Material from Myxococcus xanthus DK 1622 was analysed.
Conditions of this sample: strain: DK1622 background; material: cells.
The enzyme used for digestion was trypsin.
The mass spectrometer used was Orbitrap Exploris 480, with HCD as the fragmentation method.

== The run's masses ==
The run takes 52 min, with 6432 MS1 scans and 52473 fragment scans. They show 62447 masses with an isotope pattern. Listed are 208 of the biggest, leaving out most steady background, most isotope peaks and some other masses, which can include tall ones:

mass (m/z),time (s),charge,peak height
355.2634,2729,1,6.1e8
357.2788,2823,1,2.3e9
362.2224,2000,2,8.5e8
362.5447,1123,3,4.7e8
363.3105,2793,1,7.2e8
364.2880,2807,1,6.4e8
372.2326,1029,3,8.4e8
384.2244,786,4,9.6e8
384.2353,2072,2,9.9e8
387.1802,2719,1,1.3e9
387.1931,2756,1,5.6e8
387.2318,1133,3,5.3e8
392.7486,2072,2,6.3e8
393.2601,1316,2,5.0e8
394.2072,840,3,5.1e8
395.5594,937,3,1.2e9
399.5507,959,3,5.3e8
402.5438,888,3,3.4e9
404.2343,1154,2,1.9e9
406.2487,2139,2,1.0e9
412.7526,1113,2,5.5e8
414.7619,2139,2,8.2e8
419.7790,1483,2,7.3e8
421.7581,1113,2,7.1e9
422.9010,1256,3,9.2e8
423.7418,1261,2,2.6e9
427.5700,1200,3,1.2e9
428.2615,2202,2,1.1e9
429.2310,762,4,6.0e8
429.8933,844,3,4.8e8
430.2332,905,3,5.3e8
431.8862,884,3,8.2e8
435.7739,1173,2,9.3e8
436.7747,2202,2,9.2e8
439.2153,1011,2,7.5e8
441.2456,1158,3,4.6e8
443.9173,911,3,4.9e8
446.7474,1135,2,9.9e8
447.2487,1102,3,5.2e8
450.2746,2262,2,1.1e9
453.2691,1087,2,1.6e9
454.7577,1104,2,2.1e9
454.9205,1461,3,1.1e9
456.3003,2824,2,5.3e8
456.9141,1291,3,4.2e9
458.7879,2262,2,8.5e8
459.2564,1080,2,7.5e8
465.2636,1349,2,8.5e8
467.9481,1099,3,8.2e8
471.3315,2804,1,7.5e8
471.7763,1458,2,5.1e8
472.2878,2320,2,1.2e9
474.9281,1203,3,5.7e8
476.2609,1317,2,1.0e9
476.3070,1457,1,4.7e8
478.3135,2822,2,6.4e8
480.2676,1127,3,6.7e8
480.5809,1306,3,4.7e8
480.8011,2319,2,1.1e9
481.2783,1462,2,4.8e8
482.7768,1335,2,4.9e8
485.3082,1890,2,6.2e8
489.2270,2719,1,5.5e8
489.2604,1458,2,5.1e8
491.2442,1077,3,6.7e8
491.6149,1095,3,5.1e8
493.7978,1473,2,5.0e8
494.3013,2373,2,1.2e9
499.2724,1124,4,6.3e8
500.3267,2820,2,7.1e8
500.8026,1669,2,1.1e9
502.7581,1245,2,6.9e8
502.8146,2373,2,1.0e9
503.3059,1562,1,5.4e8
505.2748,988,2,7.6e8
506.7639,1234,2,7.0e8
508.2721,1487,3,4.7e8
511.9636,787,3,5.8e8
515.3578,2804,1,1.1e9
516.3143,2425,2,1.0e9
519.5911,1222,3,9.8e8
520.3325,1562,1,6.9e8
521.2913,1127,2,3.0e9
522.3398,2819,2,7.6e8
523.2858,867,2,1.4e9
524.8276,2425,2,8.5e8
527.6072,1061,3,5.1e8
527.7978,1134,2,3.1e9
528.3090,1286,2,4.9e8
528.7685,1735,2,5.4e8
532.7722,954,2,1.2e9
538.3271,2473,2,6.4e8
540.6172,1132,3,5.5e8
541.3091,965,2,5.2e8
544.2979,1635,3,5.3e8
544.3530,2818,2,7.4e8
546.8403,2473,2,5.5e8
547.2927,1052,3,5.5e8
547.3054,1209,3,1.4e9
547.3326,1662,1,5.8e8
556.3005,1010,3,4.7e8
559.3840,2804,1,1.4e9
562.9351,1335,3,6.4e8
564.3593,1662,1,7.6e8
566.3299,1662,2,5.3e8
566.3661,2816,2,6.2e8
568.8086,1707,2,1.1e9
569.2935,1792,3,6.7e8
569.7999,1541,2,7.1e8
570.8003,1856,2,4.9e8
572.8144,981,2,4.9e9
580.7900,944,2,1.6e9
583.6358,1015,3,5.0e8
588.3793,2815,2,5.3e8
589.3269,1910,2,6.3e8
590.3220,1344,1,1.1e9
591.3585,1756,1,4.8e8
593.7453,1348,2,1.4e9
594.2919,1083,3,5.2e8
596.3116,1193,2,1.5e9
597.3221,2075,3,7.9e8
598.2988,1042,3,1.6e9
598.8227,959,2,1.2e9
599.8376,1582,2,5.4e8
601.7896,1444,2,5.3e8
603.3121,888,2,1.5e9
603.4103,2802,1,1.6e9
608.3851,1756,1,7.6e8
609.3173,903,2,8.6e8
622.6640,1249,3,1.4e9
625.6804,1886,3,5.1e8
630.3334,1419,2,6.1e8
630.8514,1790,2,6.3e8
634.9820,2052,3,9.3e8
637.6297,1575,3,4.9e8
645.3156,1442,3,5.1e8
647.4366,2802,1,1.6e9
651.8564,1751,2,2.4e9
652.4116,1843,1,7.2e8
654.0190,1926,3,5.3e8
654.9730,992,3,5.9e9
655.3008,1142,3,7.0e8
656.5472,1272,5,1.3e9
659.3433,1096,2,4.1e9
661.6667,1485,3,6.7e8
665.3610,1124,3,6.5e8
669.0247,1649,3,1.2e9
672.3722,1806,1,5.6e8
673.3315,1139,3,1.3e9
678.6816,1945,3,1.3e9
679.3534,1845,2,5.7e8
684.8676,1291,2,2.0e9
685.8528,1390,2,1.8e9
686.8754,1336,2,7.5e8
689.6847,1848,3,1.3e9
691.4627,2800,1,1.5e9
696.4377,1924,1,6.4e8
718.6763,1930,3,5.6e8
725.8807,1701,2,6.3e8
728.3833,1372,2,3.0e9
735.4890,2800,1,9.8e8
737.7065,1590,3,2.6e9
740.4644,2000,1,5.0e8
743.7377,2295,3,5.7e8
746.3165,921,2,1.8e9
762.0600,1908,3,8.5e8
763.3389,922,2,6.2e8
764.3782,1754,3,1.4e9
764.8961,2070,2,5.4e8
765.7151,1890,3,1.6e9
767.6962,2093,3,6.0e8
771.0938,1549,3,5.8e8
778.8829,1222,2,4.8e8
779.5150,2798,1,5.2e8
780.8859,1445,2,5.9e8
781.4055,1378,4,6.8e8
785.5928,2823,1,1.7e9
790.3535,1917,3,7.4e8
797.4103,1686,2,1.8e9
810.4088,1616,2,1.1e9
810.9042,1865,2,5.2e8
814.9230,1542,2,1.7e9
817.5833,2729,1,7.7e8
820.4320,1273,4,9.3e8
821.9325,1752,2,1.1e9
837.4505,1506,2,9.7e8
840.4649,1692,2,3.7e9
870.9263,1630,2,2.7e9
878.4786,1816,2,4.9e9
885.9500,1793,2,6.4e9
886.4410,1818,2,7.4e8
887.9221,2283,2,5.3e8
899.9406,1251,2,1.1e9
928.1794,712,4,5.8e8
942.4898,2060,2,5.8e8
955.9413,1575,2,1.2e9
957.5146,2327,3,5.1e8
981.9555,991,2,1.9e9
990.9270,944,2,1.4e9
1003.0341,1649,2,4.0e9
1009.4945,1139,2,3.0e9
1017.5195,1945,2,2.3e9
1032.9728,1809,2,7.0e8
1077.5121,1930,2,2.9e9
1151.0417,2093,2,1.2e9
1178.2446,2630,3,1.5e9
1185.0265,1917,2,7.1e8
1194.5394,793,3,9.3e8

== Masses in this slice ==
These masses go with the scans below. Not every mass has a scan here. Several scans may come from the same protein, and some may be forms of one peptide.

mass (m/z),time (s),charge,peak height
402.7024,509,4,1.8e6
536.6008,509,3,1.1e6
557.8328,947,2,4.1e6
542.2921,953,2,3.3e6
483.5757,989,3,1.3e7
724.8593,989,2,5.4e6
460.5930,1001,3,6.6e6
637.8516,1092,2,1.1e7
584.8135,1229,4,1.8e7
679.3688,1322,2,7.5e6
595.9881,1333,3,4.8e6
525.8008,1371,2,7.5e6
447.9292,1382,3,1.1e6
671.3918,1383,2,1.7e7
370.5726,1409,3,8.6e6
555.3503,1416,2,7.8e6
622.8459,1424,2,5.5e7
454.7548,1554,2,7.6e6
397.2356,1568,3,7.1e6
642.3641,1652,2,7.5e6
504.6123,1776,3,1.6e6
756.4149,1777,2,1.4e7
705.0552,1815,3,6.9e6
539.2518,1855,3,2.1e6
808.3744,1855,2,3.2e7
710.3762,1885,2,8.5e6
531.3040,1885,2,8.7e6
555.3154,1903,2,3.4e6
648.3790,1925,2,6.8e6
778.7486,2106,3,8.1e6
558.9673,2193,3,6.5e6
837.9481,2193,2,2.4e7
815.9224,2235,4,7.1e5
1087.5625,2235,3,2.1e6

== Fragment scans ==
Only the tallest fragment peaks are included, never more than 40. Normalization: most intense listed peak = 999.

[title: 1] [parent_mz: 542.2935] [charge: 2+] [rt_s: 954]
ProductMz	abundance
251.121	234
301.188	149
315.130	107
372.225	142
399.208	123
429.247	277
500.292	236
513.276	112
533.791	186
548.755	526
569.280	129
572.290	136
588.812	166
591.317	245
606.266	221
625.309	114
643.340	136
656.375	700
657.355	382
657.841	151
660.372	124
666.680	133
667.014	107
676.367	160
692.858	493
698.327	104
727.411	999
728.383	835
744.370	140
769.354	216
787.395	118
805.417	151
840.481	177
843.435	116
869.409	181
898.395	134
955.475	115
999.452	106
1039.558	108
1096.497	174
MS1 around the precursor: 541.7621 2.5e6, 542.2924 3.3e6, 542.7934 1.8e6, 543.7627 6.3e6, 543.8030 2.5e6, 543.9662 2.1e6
Explained peaks:
* 372.225 = y3
* 429.247 = y4
* 656.375 = y7
* 727.411 = y8
Possible sequences:
1. GDALAGVAGPQK [99%]
From: Cell division protein FtsK (MXAN_5187, Q1D1Y3)

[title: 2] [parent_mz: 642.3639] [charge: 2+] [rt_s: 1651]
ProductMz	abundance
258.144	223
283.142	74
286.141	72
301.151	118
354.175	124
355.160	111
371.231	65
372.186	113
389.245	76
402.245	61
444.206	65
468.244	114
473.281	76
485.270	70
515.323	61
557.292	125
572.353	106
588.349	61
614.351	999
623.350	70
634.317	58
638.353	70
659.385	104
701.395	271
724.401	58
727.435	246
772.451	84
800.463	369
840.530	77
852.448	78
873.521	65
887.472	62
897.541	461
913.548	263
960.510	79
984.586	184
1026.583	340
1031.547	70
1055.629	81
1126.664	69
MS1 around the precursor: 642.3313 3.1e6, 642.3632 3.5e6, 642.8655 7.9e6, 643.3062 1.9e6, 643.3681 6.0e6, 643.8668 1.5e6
Explained peaks:
* 258.144 = b3
* 286.141 = VEG internal
* 355.160 = PQE internal
* 371.231 = y3-H2O
* 389.245 = y3
* 444.206 = b5
* 468.244 = IPQE internal
* 557.292 = b6
* 614.351 = y5
* 727.435 = y6
* 840.530 = y7
* 897.541 = y8
* 1026.583 = y9
Possible sequences:
1. SAVEGLIPQELK [99%]
From: Cell division protein FtsK (MXAN_5187, Q1D1Y3)
Looks chimeric with: SAAAALVEVAVQR, charge 2, m/z 642.87; its peaks: b4 301.151, b5 372.186, y3 402.245, y4 473.281, b6 485.270, y5 572.353, y6 701.395, y7 800.463, y8 913.548, y9 984.586, y11 1126.664

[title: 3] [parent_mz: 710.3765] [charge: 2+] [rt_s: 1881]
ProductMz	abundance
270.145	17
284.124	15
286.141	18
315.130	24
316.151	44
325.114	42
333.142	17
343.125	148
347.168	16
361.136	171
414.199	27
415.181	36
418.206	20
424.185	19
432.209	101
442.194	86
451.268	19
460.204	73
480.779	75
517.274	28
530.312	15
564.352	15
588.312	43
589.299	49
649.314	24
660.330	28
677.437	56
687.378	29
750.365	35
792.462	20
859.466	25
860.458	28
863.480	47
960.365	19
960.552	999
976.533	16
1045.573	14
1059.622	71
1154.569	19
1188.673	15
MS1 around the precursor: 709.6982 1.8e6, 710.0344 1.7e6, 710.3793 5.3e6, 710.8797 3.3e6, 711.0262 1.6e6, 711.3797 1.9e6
Explained peaks:
* 284.124 = PAD internal
* 316.151 = SEV internal
* 333.142 = a4
* 343.125 = b4-H2O
* 361.136 = b4
* 432.209 = a5
* 442.194 = b5-H2O
* 451.268 = y3
* 460.204 = b5
* 480.779 = y8++
* 530.312 = y9++
* 564.352 = y4
* 677.437 = y5
* 792.462 = y6
* 960.552 = y8
* 1059.622 = y9
* 1188.673 = y10
Possible sequences:
1. SGSEVPADLLYLR [99%]
From: arsenite-transporting ATPase (MXAN_4041, Q1D553)

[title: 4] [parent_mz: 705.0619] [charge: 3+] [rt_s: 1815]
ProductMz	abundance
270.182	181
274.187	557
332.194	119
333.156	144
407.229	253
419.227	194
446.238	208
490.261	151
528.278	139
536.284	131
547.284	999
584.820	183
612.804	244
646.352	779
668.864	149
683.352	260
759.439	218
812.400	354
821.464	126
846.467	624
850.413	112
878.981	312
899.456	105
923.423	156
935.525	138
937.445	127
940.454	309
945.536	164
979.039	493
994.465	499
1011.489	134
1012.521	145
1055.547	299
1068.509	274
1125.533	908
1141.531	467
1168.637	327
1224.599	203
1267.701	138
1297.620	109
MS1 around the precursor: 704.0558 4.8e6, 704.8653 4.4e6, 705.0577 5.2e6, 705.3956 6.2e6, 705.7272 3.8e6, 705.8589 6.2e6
Explained peaks:
* 332.194 = y4
* 419.227 = y5
* 490.261 = y6
* 528.278 = b10++
* 547.284 = y7
* 584.820 = b11++
* 646.352 = y8
* 668.864 = b13-H2O++
* 759.439 = y9
* 821.464 = y17++
* 846.467 = y10
* 878.981 = y18++
* 935.525 = y19++
* 945.536 = y11
* 979.039 = y20++
* 1055.547 = b10
* 1168.637 = b11
* 1267.701 = b12
Possible sequences:
1. GVSLDIQRGELVSLVGASGAGK [99%]
From: Lipoprotein-releasing system ATP-binding protein LolD (lolD, Q1D382)
Looks chimeric with: LGVFGSWEQPYK, charge 2, m/z 705.86; its peaks: b3 270.182, y3 407.229, y6 850.413, y7 937.445, y8 994.465, y9 1141.531, y11 1297.620

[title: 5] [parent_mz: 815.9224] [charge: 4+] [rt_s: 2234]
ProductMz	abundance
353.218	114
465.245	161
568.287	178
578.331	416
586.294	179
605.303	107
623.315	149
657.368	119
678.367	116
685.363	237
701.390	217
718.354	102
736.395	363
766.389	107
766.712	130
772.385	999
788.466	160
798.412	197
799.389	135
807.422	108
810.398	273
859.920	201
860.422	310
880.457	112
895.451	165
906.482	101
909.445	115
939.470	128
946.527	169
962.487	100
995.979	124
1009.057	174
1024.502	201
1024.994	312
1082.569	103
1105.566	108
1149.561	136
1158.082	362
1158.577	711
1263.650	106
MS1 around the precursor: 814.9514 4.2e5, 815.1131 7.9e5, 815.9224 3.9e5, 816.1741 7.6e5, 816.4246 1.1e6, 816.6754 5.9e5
Explained peaks:
* 353.218 = PAAI internal
* 465.245 = PQPAA internal
* 578.331 = PQPAAI internal
* 605.303 = b7-H2O
* 623.315 = b7
* 678.367 = y5
* 736.395 = b8
* 772.385 = y21+++
* 807.422 = y6-H2O
* 810.398 = y13++
* 859.920 = y14++
* 860.422 = y14++ isotope
* 895.451 = y15++
* 946.527 = b10
* 962.487 = y7
* 995.979 = y17++
* 1024.502 = y18++
* 1149.561 = y21-NH3++
* 1158.082 = y21++
* 1158.577 = y21++ isotope
Possible sequences:
1. SAPQPAAIPLPGLGNSAVALTDEQHFQEVFR [90%]
From: Cell division protein FtsK (MXAN_5187, Q1D1Y3)

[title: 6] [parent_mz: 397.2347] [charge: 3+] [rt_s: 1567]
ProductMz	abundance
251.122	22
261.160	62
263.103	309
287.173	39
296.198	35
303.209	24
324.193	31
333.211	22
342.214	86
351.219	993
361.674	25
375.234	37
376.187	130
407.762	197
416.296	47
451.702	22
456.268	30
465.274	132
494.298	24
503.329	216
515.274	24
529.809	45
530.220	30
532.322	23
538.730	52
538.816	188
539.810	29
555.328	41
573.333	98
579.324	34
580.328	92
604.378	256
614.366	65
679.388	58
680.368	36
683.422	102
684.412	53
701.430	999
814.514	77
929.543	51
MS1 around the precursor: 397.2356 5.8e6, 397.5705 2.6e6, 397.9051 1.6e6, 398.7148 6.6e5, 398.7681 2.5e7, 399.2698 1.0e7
Explained peaks:
* 261.160 = b2
* 263.103 = FD internal
* 342.214 = y6-H2O++
* 351.219 = y6++
* 376.187 = b3
* 407.762 = y7++
* 416.296 = y3
* 456.268 = y8-H2O++
* 465.274 = y8++
* 503.329 = y4
* 529.809 = y9-H2O++
* 555.328 = PTSLR internal
* 604.378 = y5
* 683.422 = y6-H2O
* 701.430 = y6
* 814.514 = y7
* 929.543 = y8
Possible sequences:
1. LFDLPTSLRK [99%]
From: arsenite-transporting ATPase (MXAN_4041, Q1D553)

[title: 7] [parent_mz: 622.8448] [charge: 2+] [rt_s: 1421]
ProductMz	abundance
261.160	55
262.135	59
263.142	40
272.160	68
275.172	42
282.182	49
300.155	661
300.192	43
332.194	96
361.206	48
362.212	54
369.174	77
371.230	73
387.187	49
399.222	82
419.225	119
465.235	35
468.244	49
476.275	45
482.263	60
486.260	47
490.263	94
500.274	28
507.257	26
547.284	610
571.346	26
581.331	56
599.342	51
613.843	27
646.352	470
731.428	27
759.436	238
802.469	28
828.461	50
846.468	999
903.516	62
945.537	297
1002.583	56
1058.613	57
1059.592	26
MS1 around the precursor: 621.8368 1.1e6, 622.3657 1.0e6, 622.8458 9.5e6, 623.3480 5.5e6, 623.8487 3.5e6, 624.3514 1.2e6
Compared with scan 4, this peptide measures about 868.49 Da lighter. Shared peaks include scan 4's y4, y5, y6, y7, y8, y9, y10 and y11. Shifted by that mass: that scan's b11 to 300.155 (b3 here), b12 to 399.222 (b4 here).
Explained peaks:
* 272.160 = a3
* 275.172 = y3
* 282.182 = LVS-H2O internal
* 300.155 = b3
* 300.192 = LVS internal
* 332.194 = y4
* 371.230 = a4
* 399.222 = b4
* 419.225 = y5
* 468.244 = b5-H2O
* 486.260 = b5
* 490.263 = y6
* 547.284 = y7
* 571.346 = a6
* 581.331 = b6-H2O
* 599.342 = b6
* 613.843 = prec-H2O++
* 646.352 = y8
* 759.436 = y9
* 828.461 = y10-H2O
* 846.468 = y10
* 945.537 = y11
* 1058.613 = y12
Possible sequences:
1. GELVSLVGASGAGK [99%]
From: Lipoprotein-releasing system ATP-binding protein LolD (lolD, Q1D382)
Looks chimeric with: IEVTATGDVVIK, charge 2, m/z 622.86; its peaks: y7 731.428, y8 802.469, y9 903.516, y10 1002.583

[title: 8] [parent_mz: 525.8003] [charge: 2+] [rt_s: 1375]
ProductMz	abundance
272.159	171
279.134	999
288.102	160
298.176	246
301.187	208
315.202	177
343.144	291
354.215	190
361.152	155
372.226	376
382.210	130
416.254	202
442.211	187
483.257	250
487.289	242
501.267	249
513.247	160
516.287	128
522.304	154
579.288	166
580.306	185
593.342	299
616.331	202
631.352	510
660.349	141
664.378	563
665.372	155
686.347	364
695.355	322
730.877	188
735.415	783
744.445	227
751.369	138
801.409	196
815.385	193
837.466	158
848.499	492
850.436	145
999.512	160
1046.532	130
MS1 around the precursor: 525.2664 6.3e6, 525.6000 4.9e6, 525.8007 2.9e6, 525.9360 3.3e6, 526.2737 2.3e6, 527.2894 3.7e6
Explained peaks:
* 298.176 = b3-H2O
* 522.304 = y4
* 593.342 = y5
* 664.378 = y6
* 735.415 = y7
* 848.499 = y8
Possible sequences:
1. TTLAAAYALR [99%]
From: arsenite-transporting ATPase (MXAN_4041, Q1D553)
Looks chimeric with: GAMTVALEGGAEATKAP, charge 3, m/z 525.27; its peaks: y3 315.202, b4 361.152, y5 487.289, y6 616.331, y9 801.409

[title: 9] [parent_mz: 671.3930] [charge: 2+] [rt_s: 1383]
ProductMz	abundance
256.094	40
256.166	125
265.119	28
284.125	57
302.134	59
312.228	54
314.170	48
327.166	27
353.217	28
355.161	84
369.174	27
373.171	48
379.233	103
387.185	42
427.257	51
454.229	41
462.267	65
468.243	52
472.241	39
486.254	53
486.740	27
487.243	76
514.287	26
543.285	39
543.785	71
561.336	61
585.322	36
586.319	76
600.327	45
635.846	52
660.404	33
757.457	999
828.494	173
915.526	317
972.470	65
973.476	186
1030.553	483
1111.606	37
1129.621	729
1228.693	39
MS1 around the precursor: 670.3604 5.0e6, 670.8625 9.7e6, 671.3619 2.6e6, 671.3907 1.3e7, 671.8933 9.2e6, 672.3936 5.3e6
Explained peaks:
* 284.125 = VDS-H2O internal
* 302.134 = VDS internal
* 312.228 = b3
* 314.170 = VVD internal
* 373.171 = VDSA internal
* 379.233 = y7++
* 427.257 = b4
* 462.267 = y4
* 514.287 = b5
* 561.336 = y5
* 585.322 = b6
* 660.404 = y6
* 757.457 = y7
* 828.494 = y8
* 915.526 = y9
* 1030.553 = y10
* 1111.606 = y11-H2O
* 1129.621 = y11
* 1228.693 = y12
Possible sequences:
1. IVVDSAPVVTSVR [99%]
From: arsenite-transporting ATPase (MXAN_4041, Q1D553)

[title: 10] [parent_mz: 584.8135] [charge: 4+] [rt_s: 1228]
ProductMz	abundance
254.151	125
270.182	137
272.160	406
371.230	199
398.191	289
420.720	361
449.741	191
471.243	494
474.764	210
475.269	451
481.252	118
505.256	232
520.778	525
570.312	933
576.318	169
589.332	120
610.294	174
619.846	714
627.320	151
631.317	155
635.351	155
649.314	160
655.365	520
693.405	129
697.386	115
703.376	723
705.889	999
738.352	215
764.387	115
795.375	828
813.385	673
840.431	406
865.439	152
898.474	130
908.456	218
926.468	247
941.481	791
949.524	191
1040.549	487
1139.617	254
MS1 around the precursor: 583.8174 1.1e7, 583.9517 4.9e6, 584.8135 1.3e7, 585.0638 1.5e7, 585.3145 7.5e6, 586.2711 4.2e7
Explained peaks:
* 254.151 = GIT-H2O internal
* 270.182 = AVV internal
* 272.160 = GIT internal
* 371.230 = TAVV internal
* 398.191 = b7-H2O++
* 420.720 = y7++
* 471.243 = y8++
* 481.252 = b4-H2O
* 505.256 = b9-H2O++
* 520.778 = y9++
* 570.312 = y10++
* 589.332 = y5
* 610.294 = b5-H2O
* 619.846 = y11++
* 655.365 = y12++
* 703.376 = y6
* 705.889 = y13++
* 738.352 = b6-H2O
* 795.375 = b7-H2O
* 813.385 = b7
* 840.431 = y7
* 898.474 = a8
* 908.456 = b8-H2O
* 926.468 = b8
* 941.481 = y8
* 1040.549 = y9
* 1139.617 = y10
Possible sequences:
1. EVNREQGITAVVVTHNETLAR [99%]
From: Lipoprotein-releasing system ATP-binding protein LolD (lolD, Q1D382)

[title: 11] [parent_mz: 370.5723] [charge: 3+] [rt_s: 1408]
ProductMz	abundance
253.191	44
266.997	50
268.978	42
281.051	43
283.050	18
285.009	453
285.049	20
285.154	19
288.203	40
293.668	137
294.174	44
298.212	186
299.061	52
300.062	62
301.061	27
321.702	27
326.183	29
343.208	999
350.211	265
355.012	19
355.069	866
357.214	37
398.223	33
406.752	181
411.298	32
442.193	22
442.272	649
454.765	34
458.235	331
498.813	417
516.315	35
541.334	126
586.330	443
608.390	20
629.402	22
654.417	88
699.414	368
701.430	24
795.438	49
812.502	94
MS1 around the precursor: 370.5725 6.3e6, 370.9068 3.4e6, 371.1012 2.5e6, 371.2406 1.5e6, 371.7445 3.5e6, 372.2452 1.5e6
Explained peaks:
* 285.154 = y5-NH3++
* 293.668 = y5++
* 298.212 = b3
* 326.183 = y3-NH3
* 343.208 = y3
* 350.211 = y6++
* 357.214 = LKD internal
* 406.752 = y7++
* 411.298 = b4
* 442.272 = y8++
* 458.235 = y4
* 498.813 = y9++
* 586.330 = y5
* 699.414 = y6
* 812.502 = y7
Possible sequences:
1. LLALLKDPAR [99%]
From: arsenite-transporting ATPase (MXAN_4041, Q1D553)

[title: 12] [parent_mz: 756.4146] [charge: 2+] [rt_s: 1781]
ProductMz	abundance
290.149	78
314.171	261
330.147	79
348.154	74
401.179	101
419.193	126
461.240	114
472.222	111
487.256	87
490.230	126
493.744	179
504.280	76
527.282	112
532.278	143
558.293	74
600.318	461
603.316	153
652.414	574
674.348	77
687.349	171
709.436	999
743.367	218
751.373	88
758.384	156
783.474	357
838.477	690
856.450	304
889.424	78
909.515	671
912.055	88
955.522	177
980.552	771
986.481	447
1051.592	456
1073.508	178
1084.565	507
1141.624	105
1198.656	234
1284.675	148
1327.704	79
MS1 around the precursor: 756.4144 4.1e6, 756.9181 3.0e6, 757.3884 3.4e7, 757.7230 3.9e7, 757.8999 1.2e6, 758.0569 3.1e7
Explained peaks:
* 290.149 = FAA internal
* 314.171 = b3
* 330.147 = EFA-H2O internal
* 348.154 = EFA internal
* 419.193 = EFAA internal
* 461.240 = b4
* 504.280 = a5
* 532.278 = b5
* 603.316 = b6
* 652.414 = y6
* 674.348 = b7
* 709.436 = y7
* 838.477 = y8
* 909.515 = y9
* 980.552 = y10
* 1051.592 = y11
* 1198.656 = y12
* 1327.704 = y13
Possible sequences:
1. ALEFAAAEGPPALVR [99%]
From: arsenite-transporting ATPase (MXAN_4041, Q1D553)
Looks chimeric with: ARTEGLDLVEISPMASPPVC(cam)K, charge 3, m/z 757.39; its peaks: y5 600.318, y6 687.349, b7 743.367, y7 758.384, b8 856.450, y8 889.424, b9 955.522, y9 986.481, y10 1073.508, b10 1084.565, b12 1284.675

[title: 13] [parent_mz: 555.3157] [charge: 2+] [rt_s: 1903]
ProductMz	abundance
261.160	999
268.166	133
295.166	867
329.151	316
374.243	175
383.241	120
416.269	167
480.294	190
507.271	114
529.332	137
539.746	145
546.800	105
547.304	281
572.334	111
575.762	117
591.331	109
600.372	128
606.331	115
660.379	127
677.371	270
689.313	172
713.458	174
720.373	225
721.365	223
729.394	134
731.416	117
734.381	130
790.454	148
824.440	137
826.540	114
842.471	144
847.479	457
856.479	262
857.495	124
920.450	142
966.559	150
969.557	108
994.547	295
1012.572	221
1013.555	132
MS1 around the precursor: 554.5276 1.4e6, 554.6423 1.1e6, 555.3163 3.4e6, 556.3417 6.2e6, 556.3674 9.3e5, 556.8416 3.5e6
Explained peaks: no ion series assigned
Possible sequences: no peptide assigned

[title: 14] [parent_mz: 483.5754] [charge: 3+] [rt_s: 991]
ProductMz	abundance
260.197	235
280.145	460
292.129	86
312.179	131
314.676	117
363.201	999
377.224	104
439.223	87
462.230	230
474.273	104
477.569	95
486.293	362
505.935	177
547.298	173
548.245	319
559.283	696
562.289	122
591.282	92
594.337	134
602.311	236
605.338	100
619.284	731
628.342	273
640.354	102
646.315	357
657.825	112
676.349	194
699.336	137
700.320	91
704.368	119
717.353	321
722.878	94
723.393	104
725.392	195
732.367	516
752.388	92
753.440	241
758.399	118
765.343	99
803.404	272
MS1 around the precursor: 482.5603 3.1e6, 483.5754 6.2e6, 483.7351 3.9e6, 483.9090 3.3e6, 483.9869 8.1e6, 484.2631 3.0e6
Explained peaks:
* 280.145 = y5++
* 462.230 = y4
* 477.569 = prec-H2O+++
* 548.245 = b4
* 559.283 = y5
* 619.284 = b5
* 646.315 = y6
* 699.336 = y7-H2O
* 700.320 = y7-NH3
* 704.368 = a6
* 717.353 = y7
* 732.367 = b6
* 803.404 = b7
Possible sequences:
1. RFEDALASPSEAR [99%]
From: arsenite-transporting ATPase (MXAN_4041, Q1D553)

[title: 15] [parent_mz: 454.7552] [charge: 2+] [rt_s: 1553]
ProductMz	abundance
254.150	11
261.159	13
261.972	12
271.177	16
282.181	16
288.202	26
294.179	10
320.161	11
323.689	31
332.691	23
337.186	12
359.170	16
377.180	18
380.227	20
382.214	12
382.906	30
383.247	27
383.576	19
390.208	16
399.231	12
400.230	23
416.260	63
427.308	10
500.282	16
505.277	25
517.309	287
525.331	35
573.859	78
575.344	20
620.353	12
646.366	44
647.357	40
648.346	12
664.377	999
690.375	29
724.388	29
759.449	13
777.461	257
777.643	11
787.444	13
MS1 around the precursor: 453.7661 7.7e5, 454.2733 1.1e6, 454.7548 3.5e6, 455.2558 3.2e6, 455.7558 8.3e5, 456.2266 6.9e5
Explained peaks:
* 261.159 = LF internal
* 271.177 = y2-NH3
* 288.202 = y2
* 323.689 = y5-H2O++
* 332.691 = y5++
* 359.170 = FTQ-H2O internal
* 377.180 = FTQ internal
* 380.227 = y6-H2O++
* 399.231 = y3-NH3
* 416.260 = y3
* 500.282 = y4-NH3
* 517.309 = y4
* 646.366 = y5-H2O
* 664.377 = y5
* 759.449 = y6-H2O
* 777.461 = y6
Possible sequences:
1. MLFTQLR [99%]
From: arsenite-transporting ATPase (MXAN_4041, Q1D553)

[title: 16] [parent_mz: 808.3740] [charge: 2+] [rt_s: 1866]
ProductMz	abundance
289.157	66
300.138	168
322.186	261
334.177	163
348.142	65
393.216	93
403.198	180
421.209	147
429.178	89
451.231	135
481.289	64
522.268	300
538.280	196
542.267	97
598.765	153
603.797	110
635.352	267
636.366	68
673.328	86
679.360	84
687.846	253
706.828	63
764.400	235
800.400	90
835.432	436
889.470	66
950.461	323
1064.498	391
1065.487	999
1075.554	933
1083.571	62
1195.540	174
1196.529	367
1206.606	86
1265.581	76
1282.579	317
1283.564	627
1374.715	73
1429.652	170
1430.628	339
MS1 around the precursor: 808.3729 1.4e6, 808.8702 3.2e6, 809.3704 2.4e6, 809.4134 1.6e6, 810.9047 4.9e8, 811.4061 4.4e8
Explained peaks:
* 322.186 = y2
* 334.177 = b3
* 393.216 = a4
* 403.198 = b4-H2O
* 421.209 = b4
* 451.231 = y3
* 522.268 = y4
* 635.352 = y5
* 764.400 = y6
* 835.432 = y7
* 950.461 = y8
* 1064.498 = y9
* 1195.540 = y10
* 1282.579 = y11
* 1429.652 = y12
Possible sequences:
1. SVFSMNDAEIAEFR [99%]
From: Lipoprotein-releasing system ATP-binding protein LolD (lolD, Q1D382)

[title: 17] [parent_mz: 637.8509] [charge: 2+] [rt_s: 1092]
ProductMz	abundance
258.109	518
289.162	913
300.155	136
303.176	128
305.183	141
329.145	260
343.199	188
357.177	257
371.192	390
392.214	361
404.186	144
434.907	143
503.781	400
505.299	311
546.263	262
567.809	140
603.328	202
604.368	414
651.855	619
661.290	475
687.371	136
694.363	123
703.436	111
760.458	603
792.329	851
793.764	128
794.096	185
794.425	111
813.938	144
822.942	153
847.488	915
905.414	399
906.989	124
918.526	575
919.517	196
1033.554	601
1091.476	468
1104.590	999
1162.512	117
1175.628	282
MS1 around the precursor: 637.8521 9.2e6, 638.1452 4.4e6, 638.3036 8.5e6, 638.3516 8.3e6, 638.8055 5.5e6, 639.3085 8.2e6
Explained peaks:
* 258.109 = AAD internal
* 305.183 = y3
* 329.145 = AADA internal
* 343.199 = SGVV internal
* 357.177 = b4
* 392.214 = y4
* 505.299 = y5
* 604.368 = y6
* 703.436 = y7
* 760.458 = y8
* 847.488 = y9
* 918.526 = y10
* 1033.554 = y11
* 1104.590 = y12
* 1175.628 = y13
Possible sequences:
1. VAADASGVVLSTGK [99%]
From: Cell division protein FtsK (MXAN_5187, Q1D1Y3)

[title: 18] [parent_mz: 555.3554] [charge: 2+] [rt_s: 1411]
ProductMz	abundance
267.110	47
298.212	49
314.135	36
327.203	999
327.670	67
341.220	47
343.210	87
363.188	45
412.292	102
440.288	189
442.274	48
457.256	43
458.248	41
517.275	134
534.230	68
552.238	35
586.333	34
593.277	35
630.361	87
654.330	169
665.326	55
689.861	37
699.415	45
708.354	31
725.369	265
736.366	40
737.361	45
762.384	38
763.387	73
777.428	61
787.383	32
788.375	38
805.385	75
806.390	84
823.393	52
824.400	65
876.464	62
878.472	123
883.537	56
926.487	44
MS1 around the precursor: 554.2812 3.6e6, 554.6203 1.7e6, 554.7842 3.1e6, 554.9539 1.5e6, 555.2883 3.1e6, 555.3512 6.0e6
Same neutral mass as scan 11, at another charge and at about the same time. Shared peaks include scan 11's b3, y3, y5, y6 and y8++.
Explained peaks:
* 298.212 = b3
* 343.210 = y3
* 442.274 = y8++
* 586.333 = y5
* 699.415 = y6
* 883.537 = y8
Possible sequences:
1. LLALLKDPAR [90%]
From: arsenite-transporting ATPase (MXAN_4041, Q1D553)
Looks chimeric with: TETFLGEVGR, charge 2, m/z 554.78; its peaks: y5 517.275, y6 630.361, y7 777.428, y8 878.472

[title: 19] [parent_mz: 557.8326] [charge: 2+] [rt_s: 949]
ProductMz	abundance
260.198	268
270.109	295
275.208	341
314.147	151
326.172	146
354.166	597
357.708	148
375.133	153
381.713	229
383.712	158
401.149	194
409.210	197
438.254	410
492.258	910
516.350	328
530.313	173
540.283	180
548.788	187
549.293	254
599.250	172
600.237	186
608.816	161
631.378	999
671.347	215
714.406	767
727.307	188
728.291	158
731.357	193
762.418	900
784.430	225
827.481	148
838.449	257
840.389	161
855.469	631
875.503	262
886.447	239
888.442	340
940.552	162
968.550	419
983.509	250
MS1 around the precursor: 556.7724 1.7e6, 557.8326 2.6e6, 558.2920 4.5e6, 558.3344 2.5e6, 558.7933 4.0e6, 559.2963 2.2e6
Explained peaks:
* 260.198 = y2
* 383.712 = b7-H2O++
* 671.347 = b6
* 784.430 = b7
* 838.449 = b8-NH3
* 855.469 = b8
* 940.552 = y9-H2O
* 968.550 = b9
Possible sequences:
1. RAEVQSLALK [90%]
From: Cell division protein FtsK (MXAN_5187, Q1D1Y3)

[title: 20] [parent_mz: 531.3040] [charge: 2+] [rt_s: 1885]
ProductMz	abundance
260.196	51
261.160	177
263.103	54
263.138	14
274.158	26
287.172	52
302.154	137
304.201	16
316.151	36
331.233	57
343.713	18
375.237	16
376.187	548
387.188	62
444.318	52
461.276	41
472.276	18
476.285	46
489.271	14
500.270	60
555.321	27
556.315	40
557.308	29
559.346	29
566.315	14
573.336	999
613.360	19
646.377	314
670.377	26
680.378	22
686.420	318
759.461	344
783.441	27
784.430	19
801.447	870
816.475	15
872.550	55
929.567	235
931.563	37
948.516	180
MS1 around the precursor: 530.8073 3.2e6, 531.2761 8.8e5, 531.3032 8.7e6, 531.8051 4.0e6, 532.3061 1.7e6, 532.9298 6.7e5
Against scan 6, the neutral mass is about 128.09 Da lighter. Recurring here: scan 6's b2 and b3. Shifted by that mass, divided by the ion's charge: that scan's y4 to 375.237 (y3 here), y5 to 476.285 (y4 here), y6 to 573.336 (y5 here), y6++ to 287.172 (y5++ here), y7 to 686.420 (y6 here).
Explained peaks:
* 261.160 = b2
* 263.103 = FD internal
* 287.172 = y5++
* 343.713 = y6++
* 375.237 = y3
* 376.187 = b3
* 461.276 = a4
* 476.285 = y4
* 489.271 = b4
* 555.321 = y5-H2O
* 556.315 = y5-NH3
* 573.336 = y5
* 686.420 = y6
* 783.441 = y7-H2O
* 801.447 = y7
* 948.516 = y8
Possible sequences:
1. LFDLPTSLR [99%]
From: arsenite-transporting ATPase (MXAN_4041, Q1D553)

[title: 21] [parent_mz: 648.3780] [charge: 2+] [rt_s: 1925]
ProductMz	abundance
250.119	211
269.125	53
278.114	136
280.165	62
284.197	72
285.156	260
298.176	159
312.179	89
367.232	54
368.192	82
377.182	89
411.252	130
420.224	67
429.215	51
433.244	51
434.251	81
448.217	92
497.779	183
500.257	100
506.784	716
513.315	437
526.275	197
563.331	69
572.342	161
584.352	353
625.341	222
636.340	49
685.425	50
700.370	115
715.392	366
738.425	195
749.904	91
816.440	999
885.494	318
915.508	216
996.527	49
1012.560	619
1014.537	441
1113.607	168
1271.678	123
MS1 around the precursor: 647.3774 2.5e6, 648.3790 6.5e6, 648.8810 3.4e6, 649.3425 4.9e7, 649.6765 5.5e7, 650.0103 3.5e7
Explained peaks:
* 280.165 = PVT-H2O internal
* 284.197 = b3
* 298.176 = PVT internal
* 367.232 = GLPV internal
* 429.215 = PVTM internal
* 497.779 = y10-H2O++
* 500.257 = PVTMA internal
* 506.784 = y10++
* 513.315 = y5
* 563.331 = y11++
* 584.352 = y6
* 715.392 = y7
* 816.440 = y8
* 915.508 = y9
* 1012.560 = y10
Possible sequences:
1. LGLPVTMAPALGR [99%]
From: arsenite-transporting ATPase (MXAN_4041, Q1D553)

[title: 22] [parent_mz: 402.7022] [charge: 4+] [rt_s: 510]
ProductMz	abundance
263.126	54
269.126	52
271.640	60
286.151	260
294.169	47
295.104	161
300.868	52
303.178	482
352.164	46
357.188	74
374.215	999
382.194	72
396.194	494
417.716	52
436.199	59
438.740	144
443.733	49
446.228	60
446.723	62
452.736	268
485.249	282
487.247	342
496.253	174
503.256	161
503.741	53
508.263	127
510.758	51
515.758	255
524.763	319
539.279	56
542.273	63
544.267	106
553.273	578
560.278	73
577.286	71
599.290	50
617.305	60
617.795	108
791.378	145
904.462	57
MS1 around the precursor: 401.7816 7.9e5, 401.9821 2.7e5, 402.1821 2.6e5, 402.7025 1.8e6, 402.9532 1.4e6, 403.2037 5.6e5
Explained peaks:
* 271.640 = y5-H2O++
* 286.151 = y2-NH3
* 294.169 = HR internal
* 303.178 = y2
* 352.164 = b3
* 357.188 = y3-NH3
* 374.215 = y3
* 396.194 = b7++
* 443.733 = b8-H2O++
* 452.736 = b8++
* 485.249 = y4-H2O
* 487.247 = b9-H2O++
* 496.253 = b9++
* 503.256 = y4
* 508.263 = b4
* 515.758 = b10-H2O++
* 524.763 = b10++
* 542.273 = y5-H2O
* 544.267 = b11-H2O++
* 553.273 = b11++
* 560.278 = y5
* 599.290 = y6-H2O
* 617.305 = y6
* 617.795 = b12++
* 791.378 = b7
* 904.462 = b8
Possible sequences:
1. VDHRPGELSGGEAQR [99%]
From: Lipoprotein-releasing system ATP-binding protein LolD (lolD, Q1D382)

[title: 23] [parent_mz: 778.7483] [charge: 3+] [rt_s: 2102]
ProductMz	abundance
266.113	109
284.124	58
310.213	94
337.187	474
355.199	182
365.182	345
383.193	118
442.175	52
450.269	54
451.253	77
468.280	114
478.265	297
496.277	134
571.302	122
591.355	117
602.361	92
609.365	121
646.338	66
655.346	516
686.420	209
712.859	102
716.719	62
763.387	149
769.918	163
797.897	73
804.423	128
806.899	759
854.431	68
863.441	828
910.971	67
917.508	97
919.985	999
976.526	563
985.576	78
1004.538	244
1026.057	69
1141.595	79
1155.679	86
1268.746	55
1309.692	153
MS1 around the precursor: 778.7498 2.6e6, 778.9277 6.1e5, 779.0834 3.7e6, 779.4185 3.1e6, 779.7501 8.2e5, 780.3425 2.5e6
Explained peaks:
* 266.113 = b3-H2O
* 284.124 = b3
* 310.213 = PVL internal
* 355.199 = a4
* 365.182 = b4-H2O
* 383.193 = b4
* 468.280 = a5
* 478.265 = b5-H2O
* 496.277 = b5
* 571.302 = y10++
* 591.355 = b6-H2O
* 602.361 = y5
* 609.365 = b6
* 646.338 = y12-H2O++
* 655.346 = y12++
* 712.859 = y13++
* 763.387 = y14++
* 797.897 = y15-H2O++
* 804.423 = y7
* 806.899 = y15++
* 854.431 = y16-H2O++
* 863.441 = y16++
* 910.971 = y17-H2O++
* 917.508 = y8
* 919.985 = y17++
* 976.526 = y18++
* 1004.538 = y9
* 1026.057 = y19++
* 1141.595 = y10
* 1309.692 = y12
Possible sequences:
1. EGPVLLISTDPAHSLSDVLQSR [99%]
From: arsenite-transporting ATPase (MXAN_4041, Q1D553)

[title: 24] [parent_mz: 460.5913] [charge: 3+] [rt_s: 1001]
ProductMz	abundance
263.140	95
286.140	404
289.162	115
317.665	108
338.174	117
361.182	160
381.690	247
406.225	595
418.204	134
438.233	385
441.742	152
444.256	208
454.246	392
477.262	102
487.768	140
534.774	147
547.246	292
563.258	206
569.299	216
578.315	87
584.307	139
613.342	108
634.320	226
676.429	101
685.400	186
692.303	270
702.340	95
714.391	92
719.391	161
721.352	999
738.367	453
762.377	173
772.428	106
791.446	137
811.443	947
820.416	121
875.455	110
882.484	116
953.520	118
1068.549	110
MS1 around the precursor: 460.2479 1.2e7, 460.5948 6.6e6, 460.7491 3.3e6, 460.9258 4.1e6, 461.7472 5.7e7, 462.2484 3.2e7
Explained peaks:
* 286.140 = VDA internal
* 406.225 = y7++
* 441.742 = y8++
* 477.262 = y9++
* 534.774 = y10++
* 584.307 = y11++
* 613.342 = y5
* 714.391 = y6
* 811.443 = y7
* 882.484 = y8
* 953.520 = y9
* 1068.549 = y10
Possible sequences:
1. IVVDAAPTSHTLR [99%]
From: arsenite-transporting ATPase (MXAN_4041, Q1D553)

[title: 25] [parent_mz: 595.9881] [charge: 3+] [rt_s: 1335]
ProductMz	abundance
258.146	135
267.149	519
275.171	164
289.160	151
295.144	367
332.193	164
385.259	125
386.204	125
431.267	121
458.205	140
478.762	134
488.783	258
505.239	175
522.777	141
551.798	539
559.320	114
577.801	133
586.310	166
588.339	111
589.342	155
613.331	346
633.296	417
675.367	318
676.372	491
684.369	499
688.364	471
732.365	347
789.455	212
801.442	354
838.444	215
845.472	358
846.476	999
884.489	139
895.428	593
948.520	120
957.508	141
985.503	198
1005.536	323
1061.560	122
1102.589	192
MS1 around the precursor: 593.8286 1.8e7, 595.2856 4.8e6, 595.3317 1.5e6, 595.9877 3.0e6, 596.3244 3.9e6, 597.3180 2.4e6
Explained peaks:
* 258.146 = y2-NH3
* 275.171 = y2
* 332.193 = y3
* 551.798 = y10++
* 559.320 = y5
* 613.331 = b7
* 684.369 = b8
* 688.364 = y6
* 801.442 = y7
* 838.444 = b10
* 948.520 = y8
* 985.503 = b11
* 1005.536 = y9
* 1102.589 = y10
Possible sequences:
1. KAAAAAEAPGFLEQVGQK [99%]
From: arsenite-transporting ATPase (MXAN_4041, Q1D553)
Looks chimeric with: FFYVQTDGGR, charge 2, m/z 595.28; its peaks: y3 289.160, b2 295.144, b3 458.205, y5 505.239, y6 633.296, y7 732.365, y8 895.428

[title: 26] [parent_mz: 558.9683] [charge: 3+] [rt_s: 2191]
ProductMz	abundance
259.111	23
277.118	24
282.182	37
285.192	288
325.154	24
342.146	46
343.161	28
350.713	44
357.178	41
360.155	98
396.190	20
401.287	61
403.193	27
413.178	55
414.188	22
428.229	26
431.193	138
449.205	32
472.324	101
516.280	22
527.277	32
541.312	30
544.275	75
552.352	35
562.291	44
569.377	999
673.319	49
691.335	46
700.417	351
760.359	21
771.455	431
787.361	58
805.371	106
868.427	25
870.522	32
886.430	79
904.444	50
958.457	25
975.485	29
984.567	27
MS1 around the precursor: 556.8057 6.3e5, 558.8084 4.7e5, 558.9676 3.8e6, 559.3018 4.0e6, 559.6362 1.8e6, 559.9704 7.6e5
Explained peaks:
* 259.111 = b2-H2O
* 277.118 = b2
* 282.182 = PAL internal
* 285.192 = y5++
* 343.161 = ENV internal
* 350.713 = y6++
* 357.178 = LEN internal
* 360.155 = b3-H2O
* 401.287 = y3
* 431.193 = b4-H2O
* 449.205 = b4
* 472.324 = y4
* 544.275 = b5-H2O
* 552.352 = y5-NH3
* 562.291 = b5
* 569.377 = y5
* 673.319 = b6-H2O
* 691.335 = b6
* 700.417 = y6
* 771.455 = y7
* 787.361 = b7-H2O
* 805.371 = b7
* 870.522 = y8
* 886.430 = b8-H2O
* 904.444 = b8
* 958.457 = b9-NH3
* 975.485 = b9
* 984.567 = y9
Possible sequences:
1. EFTALENVAMPALIR [99%]
From: Lipoprotein-releasing system ATP-binding protein LolD (lolD, Q1D382)

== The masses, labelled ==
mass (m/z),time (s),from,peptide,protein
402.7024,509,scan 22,VDHRPGELSGGEAQR,lolD
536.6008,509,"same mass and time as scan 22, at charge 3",VDHRPGELSGGEAQR,lolD
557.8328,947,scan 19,RAEVQSLALK,Cell division protein FtsK (Q1D1Y3)
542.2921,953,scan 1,GDALAGVAGPQK,Cell division protein FtsK (Q1D1Y3)
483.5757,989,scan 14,RFEDALASPSEAR,arsenite-transporting ATPase (Q1D553)
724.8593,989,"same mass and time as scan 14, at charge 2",RFEDALASPSEAR,arsenite-transporting ATPase (Q1D553)
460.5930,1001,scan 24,IVVDAAPTSHTLR,arsenite-transporting ATPase (Q1D553)
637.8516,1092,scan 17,VAADASGVVLSTGK,Cell division protein FtsK (Q1D1Y3)
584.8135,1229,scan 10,EVNREQGITAVVVTHNETLAR,lolD
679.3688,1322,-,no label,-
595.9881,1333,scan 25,KAAAAAEAPGFLEQVGQK,arsenite-transporting ATPase (Q1D553)
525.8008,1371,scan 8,TTLAAAYALR,arsenite-transporting ATPase (Q1D553)
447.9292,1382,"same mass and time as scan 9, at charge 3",IVVDSAPVVTSVR,arsenite-transporting ATPase (Q1D553)
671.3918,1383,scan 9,IVVDSAPVVTSVR,arsenite-transporting ATPase (Q1D553)
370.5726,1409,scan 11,LLALLKDPAR,arsenite-transporting ATPase (Q1D553)
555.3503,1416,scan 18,LLALLKDPAR,arsenite-transporting ATPase (Q1D553)
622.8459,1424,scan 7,GELVSLVGASGAGK,lolD
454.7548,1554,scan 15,MLFTQLR,arsenite-transporting ATPase (Q1D553)
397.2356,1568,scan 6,LFDLPTSLRK,arsenite-transporting ATPase (Q1D553)
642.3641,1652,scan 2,SAVEGLIPQELK,Cell division protein FtsK (Q1D1Y3)
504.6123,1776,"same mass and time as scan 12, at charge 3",ALEFAAAEGPPALVR,arsenite-transporting ATPase (Q1D553)
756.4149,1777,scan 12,ALEFAAAEGPPALVR,arsenite-transporting ATPase (Q1D553)
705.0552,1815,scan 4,GVSLDIQRGELVSLVGASGAGK,lolD
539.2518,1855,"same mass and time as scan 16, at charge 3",SVFSMNDAEIAEFR,lolD
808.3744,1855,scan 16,SVFSMNDAEIAEFR,lolD
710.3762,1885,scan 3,SGSEVPADLLYLR,arsenite-transporting ATPase (Q1D553)
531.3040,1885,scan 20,LFDLPTSLR,arsenite-transporting ATPase (Q1D553)
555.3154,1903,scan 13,no label,-
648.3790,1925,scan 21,LGLPVTMAPALGR,arsenite-transporting ATPase (Q1D553)
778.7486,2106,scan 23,EGPVLLISTDPAHSLSDVLQSR,arsenite-transporting ATPase (Q1D553)
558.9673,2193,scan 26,EFTALENVAMPALIR,lolD
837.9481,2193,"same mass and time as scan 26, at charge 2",EFTALENVAMPALIR,lolD
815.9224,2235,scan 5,SAPQPAAIPLPGLGNSAVALTDEQHFQEVFR,Cell division protein FtsK (Q1D1Y3)
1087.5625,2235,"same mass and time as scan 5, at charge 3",SAPQPAAIPLPGLGNSAVALTDEQHFQEVFR,Cell division protein FtsK (Q1D1Y3)

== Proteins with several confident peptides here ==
- Scans 1, 2, 5, 17 and 19: 5 peptides of Cell division protein FtsK (MXAN_5187, Q1D1Y3). These scans cover residues 101-110, 162-173, 268-279, 289-302 and 651-681 of its 742 residues.
- Scans 3, 6, 8, 9, 11, 12, 14, 15, 18, 20, 21, 23, 24 and 25: 13 peptides of arsenite-transporting ATPase (MXAN_4041, Q1D553). These scans cover residues 19-28, 142-164, 185-202, 206-215, 234-240, 317-331, 374-395, 441-453, 484-496, 539-551 and 615-627 of its 655 residues.
- Scans 4, 7, 10, 16, 22 and 26: 6 peptides of Lipoprotein-releasing system ATP-binding protein LolD (lolD, Q1D382). These scans cover residues 25-46, 70-83, 99-113, 137-151 and 188-208 of its 224 residues.